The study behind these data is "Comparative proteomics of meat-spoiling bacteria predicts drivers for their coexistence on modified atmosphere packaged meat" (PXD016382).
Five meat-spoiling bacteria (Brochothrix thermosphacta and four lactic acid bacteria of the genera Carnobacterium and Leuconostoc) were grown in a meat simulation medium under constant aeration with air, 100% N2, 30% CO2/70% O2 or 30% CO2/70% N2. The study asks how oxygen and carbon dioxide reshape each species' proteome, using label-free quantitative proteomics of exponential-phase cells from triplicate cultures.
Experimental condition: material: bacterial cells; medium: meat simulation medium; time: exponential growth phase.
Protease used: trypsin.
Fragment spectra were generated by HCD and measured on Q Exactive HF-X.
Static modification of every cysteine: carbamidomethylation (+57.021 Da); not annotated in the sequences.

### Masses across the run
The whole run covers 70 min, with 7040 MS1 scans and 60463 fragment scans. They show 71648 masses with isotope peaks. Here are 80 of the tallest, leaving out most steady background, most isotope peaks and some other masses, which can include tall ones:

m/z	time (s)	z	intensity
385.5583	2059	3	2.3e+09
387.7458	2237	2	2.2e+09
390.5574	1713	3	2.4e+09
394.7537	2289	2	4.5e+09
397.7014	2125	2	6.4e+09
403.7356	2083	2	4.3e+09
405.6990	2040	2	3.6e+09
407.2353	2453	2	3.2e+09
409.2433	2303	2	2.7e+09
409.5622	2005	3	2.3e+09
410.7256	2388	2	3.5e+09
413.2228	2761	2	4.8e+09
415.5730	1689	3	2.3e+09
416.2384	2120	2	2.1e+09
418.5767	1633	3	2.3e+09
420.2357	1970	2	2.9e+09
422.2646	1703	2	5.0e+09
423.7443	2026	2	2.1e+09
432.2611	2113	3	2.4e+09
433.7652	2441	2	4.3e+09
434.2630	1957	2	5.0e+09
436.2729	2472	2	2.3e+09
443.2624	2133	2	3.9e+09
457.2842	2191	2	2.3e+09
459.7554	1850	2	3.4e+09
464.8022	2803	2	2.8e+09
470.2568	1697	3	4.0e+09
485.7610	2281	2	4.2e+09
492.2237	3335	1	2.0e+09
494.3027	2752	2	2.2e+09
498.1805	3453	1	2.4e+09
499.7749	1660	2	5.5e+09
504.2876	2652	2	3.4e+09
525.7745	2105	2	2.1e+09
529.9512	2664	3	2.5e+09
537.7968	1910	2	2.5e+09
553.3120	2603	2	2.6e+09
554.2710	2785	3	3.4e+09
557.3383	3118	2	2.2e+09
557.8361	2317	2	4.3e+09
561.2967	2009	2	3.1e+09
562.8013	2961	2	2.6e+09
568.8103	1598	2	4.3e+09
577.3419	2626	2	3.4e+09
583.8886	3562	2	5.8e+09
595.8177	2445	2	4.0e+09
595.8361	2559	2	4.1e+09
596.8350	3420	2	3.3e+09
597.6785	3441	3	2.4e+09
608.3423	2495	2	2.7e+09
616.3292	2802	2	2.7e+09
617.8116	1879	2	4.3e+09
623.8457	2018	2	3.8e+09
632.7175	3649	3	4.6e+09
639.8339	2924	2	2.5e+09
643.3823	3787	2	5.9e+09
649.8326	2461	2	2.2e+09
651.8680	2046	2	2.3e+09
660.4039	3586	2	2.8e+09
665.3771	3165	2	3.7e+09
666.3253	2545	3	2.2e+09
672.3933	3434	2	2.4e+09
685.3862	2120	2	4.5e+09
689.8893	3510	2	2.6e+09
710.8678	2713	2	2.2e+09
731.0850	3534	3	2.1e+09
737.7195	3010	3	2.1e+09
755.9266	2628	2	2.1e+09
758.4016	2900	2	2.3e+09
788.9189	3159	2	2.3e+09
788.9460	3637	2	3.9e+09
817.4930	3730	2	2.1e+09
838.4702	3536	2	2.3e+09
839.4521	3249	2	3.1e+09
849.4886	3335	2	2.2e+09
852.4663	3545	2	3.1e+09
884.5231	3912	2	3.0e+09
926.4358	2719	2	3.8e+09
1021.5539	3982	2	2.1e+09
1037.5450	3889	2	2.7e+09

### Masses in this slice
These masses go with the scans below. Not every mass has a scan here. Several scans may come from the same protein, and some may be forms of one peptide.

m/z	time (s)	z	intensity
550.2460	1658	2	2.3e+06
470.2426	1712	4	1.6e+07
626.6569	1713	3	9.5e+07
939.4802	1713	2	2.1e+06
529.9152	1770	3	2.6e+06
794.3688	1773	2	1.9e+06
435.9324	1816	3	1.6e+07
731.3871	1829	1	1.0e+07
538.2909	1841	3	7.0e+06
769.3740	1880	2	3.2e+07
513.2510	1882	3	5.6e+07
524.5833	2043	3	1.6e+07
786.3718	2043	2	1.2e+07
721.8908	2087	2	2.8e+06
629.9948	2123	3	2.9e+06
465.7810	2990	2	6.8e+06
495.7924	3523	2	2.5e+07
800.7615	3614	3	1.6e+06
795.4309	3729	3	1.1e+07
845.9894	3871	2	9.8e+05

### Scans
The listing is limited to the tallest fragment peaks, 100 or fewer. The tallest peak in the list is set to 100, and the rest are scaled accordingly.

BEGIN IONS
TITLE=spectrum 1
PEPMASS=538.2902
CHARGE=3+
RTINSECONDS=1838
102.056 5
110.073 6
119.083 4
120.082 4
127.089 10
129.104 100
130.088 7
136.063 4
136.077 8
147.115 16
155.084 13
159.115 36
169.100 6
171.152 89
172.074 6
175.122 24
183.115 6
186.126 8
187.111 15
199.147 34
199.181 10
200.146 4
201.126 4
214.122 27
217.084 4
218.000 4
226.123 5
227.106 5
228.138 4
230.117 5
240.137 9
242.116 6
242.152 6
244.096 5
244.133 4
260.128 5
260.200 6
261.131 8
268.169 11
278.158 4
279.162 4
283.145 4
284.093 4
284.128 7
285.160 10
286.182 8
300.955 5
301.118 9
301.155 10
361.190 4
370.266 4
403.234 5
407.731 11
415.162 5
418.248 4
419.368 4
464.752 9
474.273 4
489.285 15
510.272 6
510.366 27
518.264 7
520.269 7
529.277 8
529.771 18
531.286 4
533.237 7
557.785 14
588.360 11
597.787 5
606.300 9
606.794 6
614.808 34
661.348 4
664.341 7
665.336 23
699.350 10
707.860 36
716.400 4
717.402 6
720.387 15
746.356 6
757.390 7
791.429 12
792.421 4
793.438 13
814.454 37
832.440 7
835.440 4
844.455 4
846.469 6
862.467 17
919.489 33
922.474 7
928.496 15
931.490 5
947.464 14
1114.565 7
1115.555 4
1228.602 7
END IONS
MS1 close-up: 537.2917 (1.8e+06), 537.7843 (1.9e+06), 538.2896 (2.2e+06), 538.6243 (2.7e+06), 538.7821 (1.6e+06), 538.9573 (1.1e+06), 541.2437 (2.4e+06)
Peak annotations: y1 (175.122), y3 (418.248), y4 (489.285), y5 (588.360), y6 (717.402), y7 (814.454), y7²⁺ (407.731), y8 (928.496), y8²⁺ (464.752), y9²⁺ (529.277), y10 (1114.565), y10²⁺ (557.785), y11 (1228.602), y11²⁺ (614.808), y12²⁺ (664.341), y13²⁺ (707.860), y14²⁺ (757.390), b2 (199.147), b3 (286.182), y9-H2O²⁺ (520.269), y11-NH3²⁺ (606.300), y13-NH3²⁺ (699.350), b3-H2O (268.169), a2 (171.152), SVN-H2O internal (283.145), NGE internal (301.118), SVN internal (301.155), NGEN internal (415.162), E immonium (102.056)
Plausible peptides:
1) VVSVNGENPEVAKDR (high, 99%)

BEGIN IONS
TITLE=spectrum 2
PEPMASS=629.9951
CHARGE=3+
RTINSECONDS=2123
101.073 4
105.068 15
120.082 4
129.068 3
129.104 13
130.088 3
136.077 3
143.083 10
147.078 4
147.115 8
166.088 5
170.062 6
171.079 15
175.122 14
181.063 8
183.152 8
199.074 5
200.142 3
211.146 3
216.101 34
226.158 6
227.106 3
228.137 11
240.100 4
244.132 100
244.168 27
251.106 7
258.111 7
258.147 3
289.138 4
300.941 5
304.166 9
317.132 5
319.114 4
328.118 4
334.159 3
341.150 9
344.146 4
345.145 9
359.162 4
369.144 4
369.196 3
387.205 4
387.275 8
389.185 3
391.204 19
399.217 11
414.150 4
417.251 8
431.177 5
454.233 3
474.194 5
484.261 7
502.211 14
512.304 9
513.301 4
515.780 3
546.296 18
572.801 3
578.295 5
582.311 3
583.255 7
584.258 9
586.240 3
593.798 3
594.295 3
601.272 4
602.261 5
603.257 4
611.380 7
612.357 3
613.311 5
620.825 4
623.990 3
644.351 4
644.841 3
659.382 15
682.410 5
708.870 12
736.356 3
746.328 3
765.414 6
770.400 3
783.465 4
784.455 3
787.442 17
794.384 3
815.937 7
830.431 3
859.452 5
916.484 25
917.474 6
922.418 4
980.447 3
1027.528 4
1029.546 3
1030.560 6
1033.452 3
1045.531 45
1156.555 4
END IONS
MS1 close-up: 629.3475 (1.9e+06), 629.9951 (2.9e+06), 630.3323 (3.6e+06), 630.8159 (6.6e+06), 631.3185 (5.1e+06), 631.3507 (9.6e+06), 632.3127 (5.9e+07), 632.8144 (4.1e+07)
Peak annotations: y1 (147.115), y2 (244.168), y11²⁺ (644.351), y12²⁺ (708.870), y13²⁺ (765.414), y14²⁺ (815.937), y15²⁺ (859.452), b2 (171.079), b3 (258.111), b4 (359.162), b11²⁺ (594.295), y1-H2O (129.104), y1-NH3 (130.088), y2-H2O (226.158), b3-H2O (240.100), b4-H2O (341.150), b5-H2O (454.233), a2 (143.083), prec-H2O³⁺ (623.990)
Plausible peptides:
1) [Delta:H(2)C(2)]-SGSTIETTMRPDDKVPK (medium, 75%)

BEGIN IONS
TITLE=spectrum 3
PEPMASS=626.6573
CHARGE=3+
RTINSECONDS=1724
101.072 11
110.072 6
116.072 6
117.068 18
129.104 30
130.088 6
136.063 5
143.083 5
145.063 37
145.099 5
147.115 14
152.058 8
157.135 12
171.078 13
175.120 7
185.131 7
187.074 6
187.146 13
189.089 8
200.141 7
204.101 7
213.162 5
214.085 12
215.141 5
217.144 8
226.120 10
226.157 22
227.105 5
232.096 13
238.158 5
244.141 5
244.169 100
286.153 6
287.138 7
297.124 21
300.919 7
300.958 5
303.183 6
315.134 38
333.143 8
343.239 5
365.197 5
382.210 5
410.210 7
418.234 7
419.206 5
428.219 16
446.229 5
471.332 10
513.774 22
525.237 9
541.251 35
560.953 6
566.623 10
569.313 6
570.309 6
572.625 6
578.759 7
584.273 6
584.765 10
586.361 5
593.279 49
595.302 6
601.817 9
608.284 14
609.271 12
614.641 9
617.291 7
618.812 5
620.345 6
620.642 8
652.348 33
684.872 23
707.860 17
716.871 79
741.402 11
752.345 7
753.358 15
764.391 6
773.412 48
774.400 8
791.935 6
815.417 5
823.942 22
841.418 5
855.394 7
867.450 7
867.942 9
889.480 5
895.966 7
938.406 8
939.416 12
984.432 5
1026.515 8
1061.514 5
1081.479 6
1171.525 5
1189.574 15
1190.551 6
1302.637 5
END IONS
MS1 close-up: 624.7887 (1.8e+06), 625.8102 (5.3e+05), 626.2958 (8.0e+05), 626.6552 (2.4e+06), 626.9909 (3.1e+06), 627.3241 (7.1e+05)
Peak annotations: y1 (147.115), y2 (244.169), y3 (343.239), y4 (471.332), y5 (586.361), y10²⁺ (601.817), y11²⁺ (652.348), y12²⁺ (716.871), y13²⁺ (773.412), y14²⁺ (823.942), y15²⁺ (867.450), y16²⁺ (895.966), b2 (145.063), b3 (232.096), b4 (333.143), b5 (446.229), y1-H2O (129.104), y1-NH3 (130.088), y2-H2O (226.157), y11-CH4SO²⁺ (620.345), y12-CH4SO²⁺ (684.872), y12-H2O²⁺ (707.860), y14-CH4SO²⁺ (791.935), y14-NH3²⁺ (815.417), b3-H2O (214.085), b4-H2O (315.134), b5-H2O (428.219), a2 (117.068), a3 (204.101), a5 (418.234), prec-H2O³⁺ (620.642), ST-H2O internal (171.078), TI-CO internal (187.146), ST internal (189.089), TI internal (215.141)
Plausible peptides:
1) SGSTIETTM[Oxidation]RPDDKVPK (high, 99%)

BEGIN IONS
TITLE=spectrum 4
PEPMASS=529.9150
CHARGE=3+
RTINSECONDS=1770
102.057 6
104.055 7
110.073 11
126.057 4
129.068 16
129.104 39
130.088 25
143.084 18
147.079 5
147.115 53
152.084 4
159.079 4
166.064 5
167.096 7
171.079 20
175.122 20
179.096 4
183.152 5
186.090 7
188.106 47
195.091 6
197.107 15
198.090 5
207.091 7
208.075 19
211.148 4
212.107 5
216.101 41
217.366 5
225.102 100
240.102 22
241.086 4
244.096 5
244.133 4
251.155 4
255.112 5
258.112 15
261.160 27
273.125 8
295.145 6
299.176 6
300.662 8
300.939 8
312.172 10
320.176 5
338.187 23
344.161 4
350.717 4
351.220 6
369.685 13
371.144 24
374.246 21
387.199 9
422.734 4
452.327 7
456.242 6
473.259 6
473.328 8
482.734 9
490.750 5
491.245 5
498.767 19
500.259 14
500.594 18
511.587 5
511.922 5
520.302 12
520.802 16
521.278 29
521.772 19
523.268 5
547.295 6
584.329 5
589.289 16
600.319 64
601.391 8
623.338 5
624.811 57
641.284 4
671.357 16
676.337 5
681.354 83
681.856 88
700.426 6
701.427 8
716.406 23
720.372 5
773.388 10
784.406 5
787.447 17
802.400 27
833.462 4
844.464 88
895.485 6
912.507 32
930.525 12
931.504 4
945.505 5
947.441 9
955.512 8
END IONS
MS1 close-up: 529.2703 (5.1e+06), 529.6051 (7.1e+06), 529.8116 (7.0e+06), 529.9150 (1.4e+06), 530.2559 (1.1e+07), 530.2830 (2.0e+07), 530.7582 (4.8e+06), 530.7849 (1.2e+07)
Peak annotations: y1 (175.122), y3²⁺ (167.096), y5 (547.295), y6 (676.337), y7 (773.388), y7²⁺ (387.199), y9 (947.441), b5 (641.284), E immonium (102.057), M immonium (104.055), H immonium (110.073)
Plausible peptides:
1) HM[Oxidation]NLESSPEDVSAR (fairly high, 90%)
Probably co-isolated: NTGADQVLNK, 2+, precursor 530.28. Ions: y1 (147.115), b2 (216.101), y2 (261.160), b3 (273.125), b4 (344.161), y3 (374.246), y6 (716.406), y7 (787.447), y8 (844.464)

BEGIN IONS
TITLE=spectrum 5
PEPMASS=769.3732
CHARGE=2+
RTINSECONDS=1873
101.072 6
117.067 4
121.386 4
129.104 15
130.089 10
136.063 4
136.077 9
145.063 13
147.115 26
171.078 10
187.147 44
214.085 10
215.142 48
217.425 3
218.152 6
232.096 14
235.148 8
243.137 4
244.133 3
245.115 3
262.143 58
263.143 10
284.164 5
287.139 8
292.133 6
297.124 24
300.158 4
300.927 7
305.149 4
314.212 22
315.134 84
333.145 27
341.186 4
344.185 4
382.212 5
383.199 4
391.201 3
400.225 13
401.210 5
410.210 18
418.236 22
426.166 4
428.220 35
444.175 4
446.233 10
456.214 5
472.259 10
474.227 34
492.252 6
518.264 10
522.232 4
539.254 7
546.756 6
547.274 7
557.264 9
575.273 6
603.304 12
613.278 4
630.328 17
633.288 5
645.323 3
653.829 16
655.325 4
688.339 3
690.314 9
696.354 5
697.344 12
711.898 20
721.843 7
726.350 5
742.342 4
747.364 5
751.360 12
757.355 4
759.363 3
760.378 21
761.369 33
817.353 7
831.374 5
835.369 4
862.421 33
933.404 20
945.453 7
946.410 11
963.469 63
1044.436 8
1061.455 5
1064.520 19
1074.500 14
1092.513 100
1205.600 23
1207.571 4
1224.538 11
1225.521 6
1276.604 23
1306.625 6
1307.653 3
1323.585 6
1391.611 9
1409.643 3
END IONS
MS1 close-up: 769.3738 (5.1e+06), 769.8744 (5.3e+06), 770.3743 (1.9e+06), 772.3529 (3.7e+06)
Compared with scan 3, the neutral mass is about 340.22 Da lighter. The peaks in common include scan 3's b2, b3, b4, b5 and y1. Shifted by that mass, divided by the ion's charge: that scan's y12²⁺ to 546.756 (y9²⁺ here), y13²⁺ to 603.304 (y10²⁺ here), y14²⁺ to 653.829 (y11²⁺ here), y15²⁺ to 697.344 (y12²⁺ here).
Peak annotations: y1 (147.115), y2 (262.143), y4 (474.227), y5 (630.328), y6 (761.369), y7 (862.421), y8 (963.469), y9 (1092.513), y9²⁺ (546.756), y10 (1205.600), y10²⁺ (603.304), y11²⁺ (653.829), y12²⁺ (697.344), b2 (145.063), b3 (232.096), b4 (333.145), b5 (446.233), b6 (575.273), b10 (1064.520), b12 (1276.604), y1-H2O (129.104), y1-NH3 (130.089), y2-H2O (244.133), y2-NH3 (245.115), y4-H2O (456.214), y8-H2O (945.453), y9-H2O (1074.500), y12-H2O²⁺ (688.339), b3-H2O (214.085), b4-H2O (315.134), b5-H2O (428.220), b6-H2O (557.264), b8-H2O (759.363), a2 (117.067), a4 (305.149), a5 (418.236), TI-CO internal (187.147), TI internal (215.142), IE internal (243.137), TIE internal (344.185)
Plausible peptides:
1) SGSTIETTMRPDDK (high, 99%)

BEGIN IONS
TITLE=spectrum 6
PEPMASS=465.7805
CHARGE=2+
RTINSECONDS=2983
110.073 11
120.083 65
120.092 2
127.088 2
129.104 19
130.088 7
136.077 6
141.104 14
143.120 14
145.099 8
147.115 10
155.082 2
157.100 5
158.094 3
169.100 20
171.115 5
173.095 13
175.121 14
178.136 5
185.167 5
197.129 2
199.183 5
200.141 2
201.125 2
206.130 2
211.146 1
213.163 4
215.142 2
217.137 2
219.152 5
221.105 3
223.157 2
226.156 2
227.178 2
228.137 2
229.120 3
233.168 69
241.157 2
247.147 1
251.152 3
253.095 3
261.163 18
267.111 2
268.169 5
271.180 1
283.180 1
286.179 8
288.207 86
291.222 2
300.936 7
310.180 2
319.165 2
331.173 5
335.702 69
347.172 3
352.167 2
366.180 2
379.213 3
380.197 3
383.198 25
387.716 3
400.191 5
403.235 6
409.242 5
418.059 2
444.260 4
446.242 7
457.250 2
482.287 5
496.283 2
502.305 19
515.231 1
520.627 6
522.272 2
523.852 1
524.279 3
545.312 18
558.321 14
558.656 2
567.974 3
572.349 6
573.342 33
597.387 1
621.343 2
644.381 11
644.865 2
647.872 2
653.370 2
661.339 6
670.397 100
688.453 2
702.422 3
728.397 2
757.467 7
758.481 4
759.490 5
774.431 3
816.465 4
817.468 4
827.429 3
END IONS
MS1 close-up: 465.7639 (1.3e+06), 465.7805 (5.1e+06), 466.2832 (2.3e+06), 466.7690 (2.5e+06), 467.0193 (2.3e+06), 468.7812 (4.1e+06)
Peak annotations: y1 (175.121), y2 (288.207), y3 (403.235), y4 (502.305), y5 (573.342), y6 (670.397), y6²⁺ (335.702), y7 (817.468), b2 (261.163), y1-NH3 (158.094), y2-NH3 (271.180), y6-NH3 (653.370), a2 (233.168), PA-CO internal (141.104), AV-CO internal (143.120), PA internal (169.100), AV internal (171.115), DI-CO internal (201.125), DI internal (229.120), PAV internal (268.169), PAVD internal (383.198), PAVDI internal (496.283), F immonium (120.083)
Plausible peptides:
1) IFPAVDIR (high, 99%)

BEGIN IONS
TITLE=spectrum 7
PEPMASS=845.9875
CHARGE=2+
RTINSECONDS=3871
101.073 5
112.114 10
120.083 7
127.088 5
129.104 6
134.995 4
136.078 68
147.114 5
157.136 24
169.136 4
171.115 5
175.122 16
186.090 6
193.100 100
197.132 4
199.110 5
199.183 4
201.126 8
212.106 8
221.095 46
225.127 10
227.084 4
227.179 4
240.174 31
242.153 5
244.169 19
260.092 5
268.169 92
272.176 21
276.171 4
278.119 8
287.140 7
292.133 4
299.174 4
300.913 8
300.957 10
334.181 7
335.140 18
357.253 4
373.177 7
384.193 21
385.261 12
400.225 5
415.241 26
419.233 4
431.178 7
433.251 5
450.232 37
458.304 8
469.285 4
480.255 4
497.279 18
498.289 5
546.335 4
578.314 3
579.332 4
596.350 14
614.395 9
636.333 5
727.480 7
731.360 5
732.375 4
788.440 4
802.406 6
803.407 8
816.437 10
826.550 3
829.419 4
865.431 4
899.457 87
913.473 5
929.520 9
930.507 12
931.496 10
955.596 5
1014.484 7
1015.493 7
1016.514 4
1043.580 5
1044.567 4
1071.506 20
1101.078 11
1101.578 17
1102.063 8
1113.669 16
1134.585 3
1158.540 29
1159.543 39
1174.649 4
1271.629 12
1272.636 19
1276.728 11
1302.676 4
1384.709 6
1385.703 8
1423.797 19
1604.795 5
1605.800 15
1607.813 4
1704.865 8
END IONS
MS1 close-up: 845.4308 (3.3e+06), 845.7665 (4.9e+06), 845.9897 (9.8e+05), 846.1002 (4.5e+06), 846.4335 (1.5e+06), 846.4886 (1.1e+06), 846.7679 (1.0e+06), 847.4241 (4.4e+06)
Peak annotations: y1 (147.114), y2 (244.169), y3 (357.253), y4 (458.304), y6 (614.395), y7 (727.480), y8 (826.550), y9 (955.596), y11 (1113.669), y12 (1276.728), y13 (1423.797), b2 (268.169), b3 (415.241), b10 (1134.585), y1-H2O (129.104), a1 (112.114), a2 (240.174), Q immonium (101.073), F immonium (120.083), Y immonium (136.078)
Plausible peptides:
1) [Delta:H(2)C(2)]-IQFYGTEVIGVTLPK (fairly high, 90%)

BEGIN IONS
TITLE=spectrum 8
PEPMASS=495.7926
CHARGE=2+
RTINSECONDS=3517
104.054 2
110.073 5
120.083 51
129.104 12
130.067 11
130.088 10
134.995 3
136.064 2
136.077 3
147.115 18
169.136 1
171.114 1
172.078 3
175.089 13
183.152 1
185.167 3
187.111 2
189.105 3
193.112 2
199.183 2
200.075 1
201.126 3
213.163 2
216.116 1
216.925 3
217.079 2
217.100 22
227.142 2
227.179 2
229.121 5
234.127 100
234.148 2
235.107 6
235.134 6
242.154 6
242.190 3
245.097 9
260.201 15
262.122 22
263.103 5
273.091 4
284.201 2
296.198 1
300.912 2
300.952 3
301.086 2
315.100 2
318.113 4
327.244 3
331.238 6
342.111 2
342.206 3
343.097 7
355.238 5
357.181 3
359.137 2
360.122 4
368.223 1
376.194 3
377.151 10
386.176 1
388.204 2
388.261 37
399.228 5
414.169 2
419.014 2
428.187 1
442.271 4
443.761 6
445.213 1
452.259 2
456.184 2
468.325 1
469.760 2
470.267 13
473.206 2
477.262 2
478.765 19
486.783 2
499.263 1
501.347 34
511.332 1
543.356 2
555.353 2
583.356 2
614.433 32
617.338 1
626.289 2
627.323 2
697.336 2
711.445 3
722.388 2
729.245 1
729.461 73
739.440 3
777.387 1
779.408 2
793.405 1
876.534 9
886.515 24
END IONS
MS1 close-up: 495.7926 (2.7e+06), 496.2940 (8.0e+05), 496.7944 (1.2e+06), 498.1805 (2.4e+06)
Peak annotations: y1 (147.115), y2 (260.201), y3 (331.238), y4 (388.261), y5 (501.347), y6 (614.433), y7 (729.461), y8 (876.534), b2 (262.122), b3 (377.151), y1-H2O (129.104), y1-NH3 (130.088), y2-H2O (242.190), y7-H2O (711.445), b2-NH3 (245.097), b3-H2O (359.137), b3-NH3 (360.122), b4-NH3 (473.206), a2 (234.127), prec-H2O²⁺ (486.783), LG internal (171.114), LL-CO internal (199.183), DL-CO internal (201.126), LL internal (227.179), DL internal (229.121), LGA internal (242.154), LLG internal (284.201), DLL internal (342.206), LLGA internal (355.238), FDL internal (376.194), DLLG internal (399.228), F immonium (120.083)
Plausible peptides:
1) NFDLLGALK (high, 99%)

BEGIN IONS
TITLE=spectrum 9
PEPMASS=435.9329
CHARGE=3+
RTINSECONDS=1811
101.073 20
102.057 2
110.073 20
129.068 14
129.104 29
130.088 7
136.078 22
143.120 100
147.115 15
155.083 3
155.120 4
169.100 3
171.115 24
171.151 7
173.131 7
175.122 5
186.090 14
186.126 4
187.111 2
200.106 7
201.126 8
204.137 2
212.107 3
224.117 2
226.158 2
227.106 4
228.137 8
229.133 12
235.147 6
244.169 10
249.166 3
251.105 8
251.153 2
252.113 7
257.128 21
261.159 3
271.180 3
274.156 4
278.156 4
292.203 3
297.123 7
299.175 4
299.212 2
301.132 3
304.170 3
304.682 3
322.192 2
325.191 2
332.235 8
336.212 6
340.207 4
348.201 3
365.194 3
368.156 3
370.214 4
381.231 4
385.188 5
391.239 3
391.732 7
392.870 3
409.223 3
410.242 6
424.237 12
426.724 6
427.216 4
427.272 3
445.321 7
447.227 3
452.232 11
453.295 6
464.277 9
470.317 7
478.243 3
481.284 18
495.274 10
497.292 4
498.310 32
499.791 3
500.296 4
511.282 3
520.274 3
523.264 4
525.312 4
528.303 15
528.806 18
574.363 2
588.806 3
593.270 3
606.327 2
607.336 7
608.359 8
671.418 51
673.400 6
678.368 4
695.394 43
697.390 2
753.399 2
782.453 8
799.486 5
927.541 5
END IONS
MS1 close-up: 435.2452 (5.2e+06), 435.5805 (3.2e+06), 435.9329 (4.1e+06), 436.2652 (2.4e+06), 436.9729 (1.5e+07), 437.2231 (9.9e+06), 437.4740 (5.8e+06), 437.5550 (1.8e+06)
Peak annotations: y1 (147.115), y2 (244.169), y3 (381.231), y4 (495.274), y5 (608.359), y5²⁺ (304.682), y6 (695.394), y6²⁺ (348.201), b4 (427.272), b5 (498.310), y1-H2O (129.104), y1-NH3 (130.088), y2-H2O (226.158), y4-NH3 (478.243), y6-NH3 (678.368), b4-NH3 (410.242), b5-NH3 (481.284), a5 (470.317), ANA internal (257.128), IAN internal (299.175), IANA internal (370.214), SINH internal (452.232), H immonium (110.073)
Plausible peptides:
1) KIANAISINHPK (high, 99%)

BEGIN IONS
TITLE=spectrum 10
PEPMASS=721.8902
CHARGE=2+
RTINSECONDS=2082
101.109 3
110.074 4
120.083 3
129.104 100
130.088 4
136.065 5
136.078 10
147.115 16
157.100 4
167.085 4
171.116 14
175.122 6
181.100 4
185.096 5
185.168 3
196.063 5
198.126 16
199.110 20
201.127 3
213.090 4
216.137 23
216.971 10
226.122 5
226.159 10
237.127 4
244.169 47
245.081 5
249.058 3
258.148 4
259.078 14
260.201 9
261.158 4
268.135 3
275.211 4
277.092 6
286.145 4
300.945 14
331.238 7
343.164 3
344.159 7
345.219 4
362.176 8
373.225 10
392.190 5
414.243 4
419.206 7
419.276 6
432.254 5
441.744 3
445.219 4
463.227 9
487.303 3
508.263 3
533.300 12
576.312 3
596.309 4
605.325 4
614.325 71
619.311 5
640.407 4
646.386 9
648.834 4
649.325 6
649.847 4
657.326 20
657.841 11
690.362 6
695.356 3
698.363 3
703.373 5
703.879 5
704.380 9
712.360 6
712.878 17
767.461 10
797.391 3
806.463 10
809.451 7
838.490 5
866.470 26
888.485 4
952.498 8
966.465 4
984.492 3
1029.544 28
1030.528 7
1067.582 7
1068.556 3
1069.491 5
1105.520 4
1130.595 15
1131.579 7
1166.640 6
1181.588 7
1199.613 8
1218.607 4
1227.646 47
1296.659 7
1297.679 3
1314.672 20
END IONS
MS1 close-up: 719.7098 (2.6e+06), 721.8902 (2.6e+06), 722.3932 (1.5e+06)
Peak annotations: y1 (147.115), y2 (244.169), y3 (345.219), y4 (432.254), y5 (533.300), y6 (646.386), y7 (809.451), y8 (866.470), y9 (1029.544), y10 (1130.595), y11 (1227.646), y11²⁺ (614.325), y12 (1314.672), y12²⁺ (657.841), b2 (216.137), b4 (414.243), b7 (797.391), b11 (1199.613), b12 (1296.659), b12²⁺ (648.834), y1-H2O (129.104), y1-NH3 (130.088), y2-H2O (226.159), y11-H2O²⁺ (605.325), y12-NH3²⁺ (649.325), b2-H2O (198.126), b2-NH3 (199.110), b11-H2O (1181.588), a1 (101.109), prec-H2O²⁺ (712.878), SP-CO internal (157.100), SP-H2O internal (167.085), SP internal (185.096), SPT-H2O internal (268.135), SPT internal (286.145), PTY internal (362.176), Y immonium (136.078)
Plausible peptides:
1) KSPTYGYITSTPK (high, 99%)

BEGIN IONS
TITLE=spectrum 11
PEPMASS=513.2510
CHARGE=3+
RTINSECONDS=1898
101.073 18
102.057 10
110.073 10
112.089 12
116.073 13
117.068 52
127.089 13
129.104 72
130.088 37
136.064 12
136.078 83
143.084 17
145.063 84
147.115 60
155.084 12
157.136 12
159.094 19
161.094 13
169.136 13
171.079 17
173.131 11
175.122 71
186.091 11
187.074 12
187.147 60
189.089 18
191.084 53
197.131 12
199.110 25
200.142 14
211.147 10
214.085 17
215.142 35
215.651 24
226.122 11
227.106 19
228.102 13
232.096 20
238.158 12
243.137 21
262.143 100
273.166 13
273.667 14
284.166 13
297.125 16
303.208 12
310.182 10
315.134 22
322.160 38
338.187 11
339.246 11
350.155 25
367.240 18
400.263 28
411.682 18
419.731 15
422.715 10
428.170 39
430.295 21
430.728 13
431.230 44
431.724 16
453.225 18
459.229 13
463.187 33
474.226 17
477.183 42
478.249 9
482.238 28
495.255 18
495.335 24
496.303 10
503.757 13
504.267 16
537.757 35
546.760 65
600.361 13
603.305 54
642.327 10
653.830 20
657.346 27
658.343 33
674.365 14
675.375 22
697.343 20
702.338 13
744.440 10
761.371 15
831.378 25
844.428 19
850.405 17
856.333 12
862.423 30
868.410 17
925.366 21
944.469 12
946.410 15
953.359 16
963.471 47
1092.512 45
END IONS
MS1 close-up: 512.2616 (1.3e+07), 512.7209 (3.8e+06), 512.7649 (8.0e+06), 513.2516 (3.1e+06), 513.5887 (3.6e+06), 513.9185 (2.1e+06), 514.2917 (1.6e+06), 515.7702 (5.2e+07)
The same neutral mass as scan 5, in a different charge state and at about the same time. Shared peaks include that scan's y6, y7, y8, y9, y9²⁺, y10²⁺, y11²⁺ and y12²⁺.
Peak annotations: y1 (147.115), y2 (262.143), y3²⁺ (189.089), y4 (474.226), y6 (761.371), y7 (862.423), y8 (963.471), y8²⁺ (482.238), y9 (1092.512), y9²⁺ (546.760), y10²⁺ (603.305), y11²⁺ (653.830), y12²⁺ (697.343), b2 (145.063), b3 (232.096), y1-H2O (129.104), y1-NH3 (130.088), y9-H2O²⁺ (537.757), b3-H2O (214.085), b4-H2O (315.134), a2 (117.068), E immonium (102.057), R-NH3 immonium (112.089)
Plausible peptides:
1) SGSTIETTMRPDDK (high, 99%)

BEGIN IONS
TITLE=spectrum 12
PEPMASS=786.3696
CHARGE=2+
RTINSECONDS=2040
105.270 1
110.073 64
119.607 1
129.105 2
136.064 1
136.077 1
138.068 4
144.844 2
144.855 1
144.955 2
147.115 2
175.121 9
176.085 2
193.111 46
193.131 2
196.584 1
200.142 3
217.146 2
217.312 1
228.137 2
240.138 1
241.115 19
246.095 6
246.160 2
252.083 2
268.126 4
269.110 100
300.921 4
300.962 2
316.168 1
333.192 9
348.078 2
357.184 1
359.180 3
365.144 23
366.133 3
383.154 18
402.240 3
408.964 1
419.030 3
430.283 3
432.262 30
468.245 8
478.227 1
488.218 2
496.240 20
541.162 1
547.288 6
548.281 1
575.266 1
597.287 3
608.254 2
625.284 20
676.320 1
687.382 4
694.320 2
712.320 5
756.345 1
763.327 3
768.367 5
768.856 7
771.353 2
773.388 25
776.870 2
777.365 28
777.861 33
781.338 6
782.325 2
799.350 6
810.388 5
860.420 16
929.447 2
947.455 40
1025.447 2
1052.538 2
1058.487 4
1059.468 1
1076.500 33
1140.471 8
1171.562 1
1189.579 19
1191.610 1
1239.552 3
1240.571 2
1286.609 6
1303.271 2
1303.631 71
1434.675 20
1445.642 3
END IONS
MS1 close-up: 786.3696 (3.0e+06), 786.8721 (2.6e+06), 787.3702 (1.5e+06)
Compared with scan 4, the neutral mass is about 16.00 Da lighter. Recurring here: that scan's y1, y5, y7 and y9. Moved by the same mass: scan 4's b5 to 625.284.
Peak annotations: y1 (175.121), y2 (246.160), y3 (333.192), y4 (432.262), y5 (547.288), y7 (773.388), y8 (860.420), y9 (947.455), y10 (1076.500), y11 (1189.579), y12 (1303.631), y13 (1434.675), b2 (269.110), b3 (383.154), b4 (496.240), b5 (625.284), b6 (712.320), b7 (799.350), b9 (1025.447), b10 (1140.471), b11 (1239.552), y3-NH3 (316.168), y9-H2O (929.447), y10-H2O (1058.487), y10-NH3 (1059.468), y12-NH3 (1286.609), b3-H2O (365.144), b4-H2O (478.227), b5-NH3 (608.254), b7-H2O (781.338), b7-NH3 (782.325), a2 (241.115), a4 (468.245), a5 (597.287), a7 (771.353), prec-H2O²⁺ (777.365), prec-NH3²⁺ (777.861), NL-CO internal (200.142), NL internal (228.137), MN internal (246.095), NLE internal (357.184), MNL internal (359.180), H immonium (110.073)
Plausible peptides:
1) HMNLESSPEDVSAR (high, 99%)

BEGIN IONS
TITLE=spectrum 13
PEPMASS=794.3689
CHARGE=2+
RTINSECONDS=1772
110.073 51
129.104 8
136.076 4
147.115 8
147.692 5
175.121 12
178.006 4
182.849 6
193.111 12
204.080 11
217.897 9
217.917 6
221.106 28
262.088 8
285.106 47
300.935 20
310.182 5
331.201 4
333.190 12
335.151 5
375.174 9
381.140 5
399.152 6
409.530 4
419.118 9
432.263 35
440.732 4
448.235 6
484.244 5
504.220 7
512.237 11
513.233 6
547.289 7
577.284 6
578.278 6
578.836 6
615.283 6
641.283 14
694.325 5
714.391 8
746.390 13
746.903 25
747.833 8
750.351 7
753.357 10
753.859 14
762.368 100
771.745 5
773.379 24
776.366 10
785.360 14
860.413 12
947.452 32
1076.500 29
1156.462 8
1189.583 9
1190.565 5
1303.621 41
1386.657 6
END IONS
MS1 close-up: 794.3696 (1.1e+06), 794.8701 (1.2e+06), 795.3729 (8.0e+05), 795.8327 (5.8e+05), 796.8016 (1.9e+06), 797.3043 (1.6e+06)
The same neutral mass as scan 4, in a different charge state and at about the same time. Recurring here: that scan's b5, y1, y5, y7 and y9.
Peak annotations: y1 (175.121), y3 (333.190), y4 (432.263), y5 (547.289), y7 (773.379), y8 (860.413), y9 (947.452), y10 (1076.500), y11 (1189.583), y12 (1303.621), b2 (285.106), b3 (399.152), b4 (512.237), b5 (641.283), b10 (1156.462), y13-CH4SO (1386.657), b2-CH4SO (221.106), b3-CH4SO (335.151), b3-H2O (381.140), b4-CH4SO (448.235), prec-CH4SO²⁺ (762.368), prec-H2O²⁺ (785.360), M[Oxidation]N internal (262.088), M[Oxidation]NL internal (375.174), M[Oxidation]NLE internal (504.220), H immonium (110.073)
Plausible peptides:
1) HM[Oxidation]NLESSPEDVSAR (high, 99%)

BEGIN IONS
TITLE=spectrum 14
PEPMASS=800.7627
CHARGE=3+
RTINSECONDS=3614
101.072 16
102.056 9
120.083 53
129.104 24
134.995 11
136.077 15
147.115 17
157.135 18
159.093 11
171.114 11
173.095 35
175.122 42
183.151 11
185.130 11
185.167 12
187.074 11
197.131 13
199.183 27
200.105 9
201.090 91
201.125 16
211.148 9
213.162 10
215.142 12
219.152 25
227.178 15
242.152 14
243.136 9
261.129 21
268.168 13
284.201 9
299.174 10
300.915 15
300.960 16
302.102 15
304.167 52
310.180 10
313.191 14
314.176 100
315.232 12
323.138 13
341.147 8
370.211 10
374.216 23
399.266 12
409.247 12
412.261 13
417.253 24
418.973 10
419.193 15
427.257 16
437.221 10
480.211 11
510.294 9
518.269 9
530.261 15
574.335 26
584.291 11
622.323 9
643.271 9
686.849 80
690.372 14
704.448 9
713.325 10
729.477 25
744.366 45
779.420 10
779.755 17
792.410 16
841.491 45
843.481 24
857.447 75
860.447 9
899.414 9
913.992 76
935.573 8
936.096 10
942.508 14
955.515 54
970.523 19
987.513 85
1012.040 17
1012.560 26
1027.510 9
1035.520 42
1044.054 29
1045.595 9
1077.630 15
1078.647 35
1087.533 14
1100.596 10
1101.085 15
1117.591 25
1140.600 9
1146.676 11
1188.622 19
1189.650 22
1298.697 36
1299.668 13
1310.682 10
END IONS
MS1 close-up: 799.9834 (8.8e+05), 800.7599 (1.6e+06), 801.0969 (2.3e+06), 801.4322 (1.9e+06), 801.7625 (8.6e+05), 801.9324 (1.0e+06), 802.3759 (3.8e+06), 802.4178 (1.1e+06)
Peak annotations: y1 (175.122), y2 (304.167), y3 (417.253), y9 (1087.533), y10²⁺ (622.323), y11²⁺ (686.849), y12²⁺ (744.366), y14²⁺ (857.447), y15²⁺ (913.992), y16²⁺ (987.513), y17²⁺ (1044.054), y18²⁺ (1100.596), b2 (201.090), b3 (314.176), b4 (427.257), y16-CH4SO²⁺ (955.515), b4-H2O (409.247), a2 (173.095), a4 (399.266), LIM[Oxidation] internal (374.216), E immonium (102.056)
Plausible peptides:
1) AELIM[Oxidation]LLIDERPEEVTDIER (high, 99%)

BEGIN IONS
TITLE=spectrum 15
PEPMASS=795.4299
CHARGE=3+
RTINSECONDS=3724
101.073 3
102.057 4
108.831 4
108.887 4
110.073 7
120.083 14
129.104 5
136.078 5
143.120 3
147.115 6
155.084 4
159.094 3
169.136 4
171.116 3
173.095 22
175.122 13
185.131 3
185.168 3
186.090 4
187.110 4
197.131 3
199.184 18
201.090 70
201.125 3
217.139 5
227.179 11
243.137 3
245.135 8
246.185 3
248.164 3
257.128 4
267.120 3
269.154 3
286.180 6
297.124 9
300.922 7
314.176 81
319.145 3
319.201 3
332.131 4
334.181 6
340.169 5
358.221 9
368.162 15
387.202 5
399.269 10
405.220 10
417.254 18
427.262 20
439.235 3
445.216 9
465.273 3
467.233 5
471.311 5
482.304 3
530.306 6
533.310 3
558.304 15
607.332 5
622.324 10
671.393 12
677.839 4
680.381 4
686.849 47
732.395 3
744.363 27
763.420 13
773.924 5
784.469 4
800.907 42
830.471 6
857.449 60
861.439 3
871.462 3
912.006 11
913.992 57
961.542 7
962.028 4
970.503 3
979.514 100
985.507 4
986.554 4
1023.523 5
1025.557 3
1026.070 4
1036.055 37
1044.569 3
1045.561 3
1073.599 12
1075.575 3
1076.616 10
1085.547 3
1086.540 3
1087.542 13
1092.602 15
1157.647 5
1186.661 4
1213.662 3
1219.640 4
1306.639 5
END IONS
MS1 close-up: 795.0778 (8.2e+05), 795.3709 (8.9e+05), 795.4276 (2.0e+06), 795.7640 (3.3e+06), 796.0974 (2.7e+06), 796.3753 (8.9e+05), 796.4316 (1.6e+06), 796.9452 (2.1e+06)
Against scan 14, the neutral mass is about 16.00 Da lighter. Shared peaks include scan 14's y1, y3, y9, y10²⁺, y11²⁺, y12²⁺, y14²⁺ and y15²⁺. Moved by the same mass, divided by the ion's charge: scan 14's y16²⁺ to 979.514, y17²⁺ to 1036.055, y18²⁺ to 1092.602.
Peak annotations: y1 (175.122), y3 (417.254), y6 (732.395), y7 (861.439), y9 (1087.542), y10²⁺ (622.324), y11²⁺ (686.849), y12²⁺ (744.363), y13²⁺ (800.907), y14²⁺ (857.449), y15²⁺ (913.992), y16²⁺ (979.514), y17²⁺ (1036.055), y18²⁺ (1092.602), b2 (201.090), b3 (314.176), b4 (427.262), b5 (558.304), b6 (671.393), b7 (784.469), y11-H2O²⁺ (677.839), y16-H2O²⁺ (970.503), a2 (173.095), a3 (286.180), a4 (399.269), a5 (530.306), LI-CO internal (199.184), VT internal (201.125), IM-CO internal (217.139), LI internal (227.179), EL internal (243.137), IM internal (245.135), LIM internal (358.221), LIML internal (471.311), E immonium (102.057)
Plausible peptides:
1) AELIMLLIDERPEEVTDIER (high, 99%)

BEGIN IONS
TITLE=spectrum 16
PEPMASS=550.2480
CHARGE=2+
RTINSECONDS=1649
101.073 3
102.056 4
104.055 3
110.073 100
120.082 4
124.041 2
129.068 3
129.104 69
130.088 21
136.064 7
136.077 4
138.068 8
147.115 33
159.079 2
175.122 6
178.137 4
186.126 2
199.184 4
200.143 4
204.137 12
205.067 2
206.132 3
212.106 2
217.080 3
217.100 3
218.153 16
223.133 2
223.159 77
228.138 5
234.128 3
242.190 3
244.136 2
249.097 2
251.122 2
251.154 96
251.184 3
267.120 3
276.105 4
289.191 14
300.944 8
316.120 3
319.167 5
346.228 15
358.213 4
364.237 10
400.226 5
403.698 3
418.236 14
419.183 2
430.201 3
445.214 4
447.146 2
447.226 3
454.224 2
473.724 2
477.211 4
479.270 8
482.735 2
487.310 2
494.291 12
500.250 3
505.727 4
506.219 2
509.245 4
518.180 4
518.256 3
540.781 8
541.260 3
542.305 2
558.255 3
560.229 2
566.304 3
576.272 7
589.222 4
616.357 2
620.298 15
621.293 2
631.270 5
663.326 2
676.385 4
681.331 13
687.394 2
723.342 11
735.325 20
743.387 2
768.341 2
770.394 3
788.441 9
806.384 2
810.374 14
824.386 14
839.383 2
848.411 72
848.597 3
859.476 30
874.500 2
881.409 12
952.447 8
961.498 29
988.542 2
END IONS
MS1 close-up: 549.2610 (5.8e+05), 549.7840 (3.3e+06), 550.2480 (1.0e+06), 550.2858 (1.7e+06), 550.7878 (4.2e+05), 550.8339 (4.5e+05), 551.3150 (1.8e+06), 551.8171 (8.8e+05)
Peak annotations: y1 (147.115), y2 (204.137), y3 (319.167), y4 (447.226), y5 (576.272), y6 (723.342), y7 (824.386), b2 (129.068), b3 (276.105), y1-H2O (129.104), y1-NH3 (130.088), y2-H2O (186.126), y4-NH3 (430.201), y5-H2O (558.255), y7-H2O (806.384), y7-H2O²⁺ (403.698), y8-H2O²⁺ (477.211), y9-H2O²⁺ (505.727), b3-CH4SO (212.106), b5-H2O (506.219), a2 (101.073), E immonium (102.056), M immonium (104.055), F immonium (120.082)
Plausible peptides:
1) AGM[Oxidation]TFEQDGK (fairly high, 90%)
Probably co-isolated: HLIDSDEAAK, 2+, precursor 549.78. Ions: y2 (218.153), b2 (251.154), y3 (289.191), b3 (364.237), y4 (418.236), b4 (479.270), b5 (566.304), y6 (620.298), b6 (681.331), y7 (735.325), b7 (810.374), y8 (848.411), b8 (881.409), b9 (952.447), y9 (961.498)

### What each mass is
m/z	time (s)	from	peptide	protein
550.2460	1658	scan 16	AGM[Oxidation]TFEQDGK	efp
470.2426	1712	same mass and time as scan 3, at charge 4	SGSTIETTM[Oxidation]RPDDKVPK	efp
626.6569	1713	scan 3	SGSTIETTM[Oxidation]RPDDKVPK	efp
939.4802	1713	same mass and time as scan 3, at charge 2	SGSTIETTM[Oxidation]RPDDKVPK	efp
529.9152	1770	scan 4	HM[Oxidation]NLESSPEDVSAR	rho
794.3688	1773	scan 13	HM[Oxidation]NLESSPEDVSAR	rho
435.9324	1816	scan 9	KIANAISINHPK	rho
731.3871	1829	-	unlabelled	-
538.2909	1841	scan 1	VVSVNGENPEVAKDR	rho
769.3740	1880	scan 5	SGSTIETTMRPDDK	efp
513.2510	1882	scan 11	SGSTIETTMRPDDK	efp
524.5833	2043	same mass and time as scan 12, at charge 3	HMNLESSPEDVSAR	rho
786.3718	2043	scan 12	HMNLESSPEDVSAR	rho
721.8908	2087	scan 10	KSPTYGYITSTPK	fructokinase (A0A1D2LYI5)
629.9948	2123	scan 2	[Delta:H(2)C(2)]-SGSTIETTMRPDDKVPK (uncertain)	efp, if the peptide is right
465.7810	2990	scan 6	IFPAVDIR	rho
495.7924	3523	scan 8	NFDLLGALK	fructokinase (A0A1D2LYI5)
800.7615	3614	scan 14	AELIM[Oxidation]LLIDERPEEVTDIER	rho
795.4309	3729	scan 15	AELIMLLIDERPEEVTDIER	rho
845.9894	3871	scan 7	[Delta:H(2)C(2)]-IQFYGTEVIGVTLPK	efp

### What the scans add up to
- Scans 1, 4, 6, 9, 12, 13, 14 and 15: 5 peptides of Transcription termination factor Rho (rho, A0A1D2K5V7). These scans cover residues 118-132, 146-159, 189-220 and 353-360 of its 424 residues.
- Scans 3, 5, 7, 11 and 16: 4 peptides of Elongation factor P (efp, A0A1D2LCJ3). These scans cover residues 9-18, 46-62 and 113-127 of its 187 residues. Scan 2 may belong here too.
- Scans 8 and 10: 2 peptides of fructokinase (CNY62_00330, A0A1D2LYI5). These scans cover residues 67-79 and 84-92 of its 286 residues.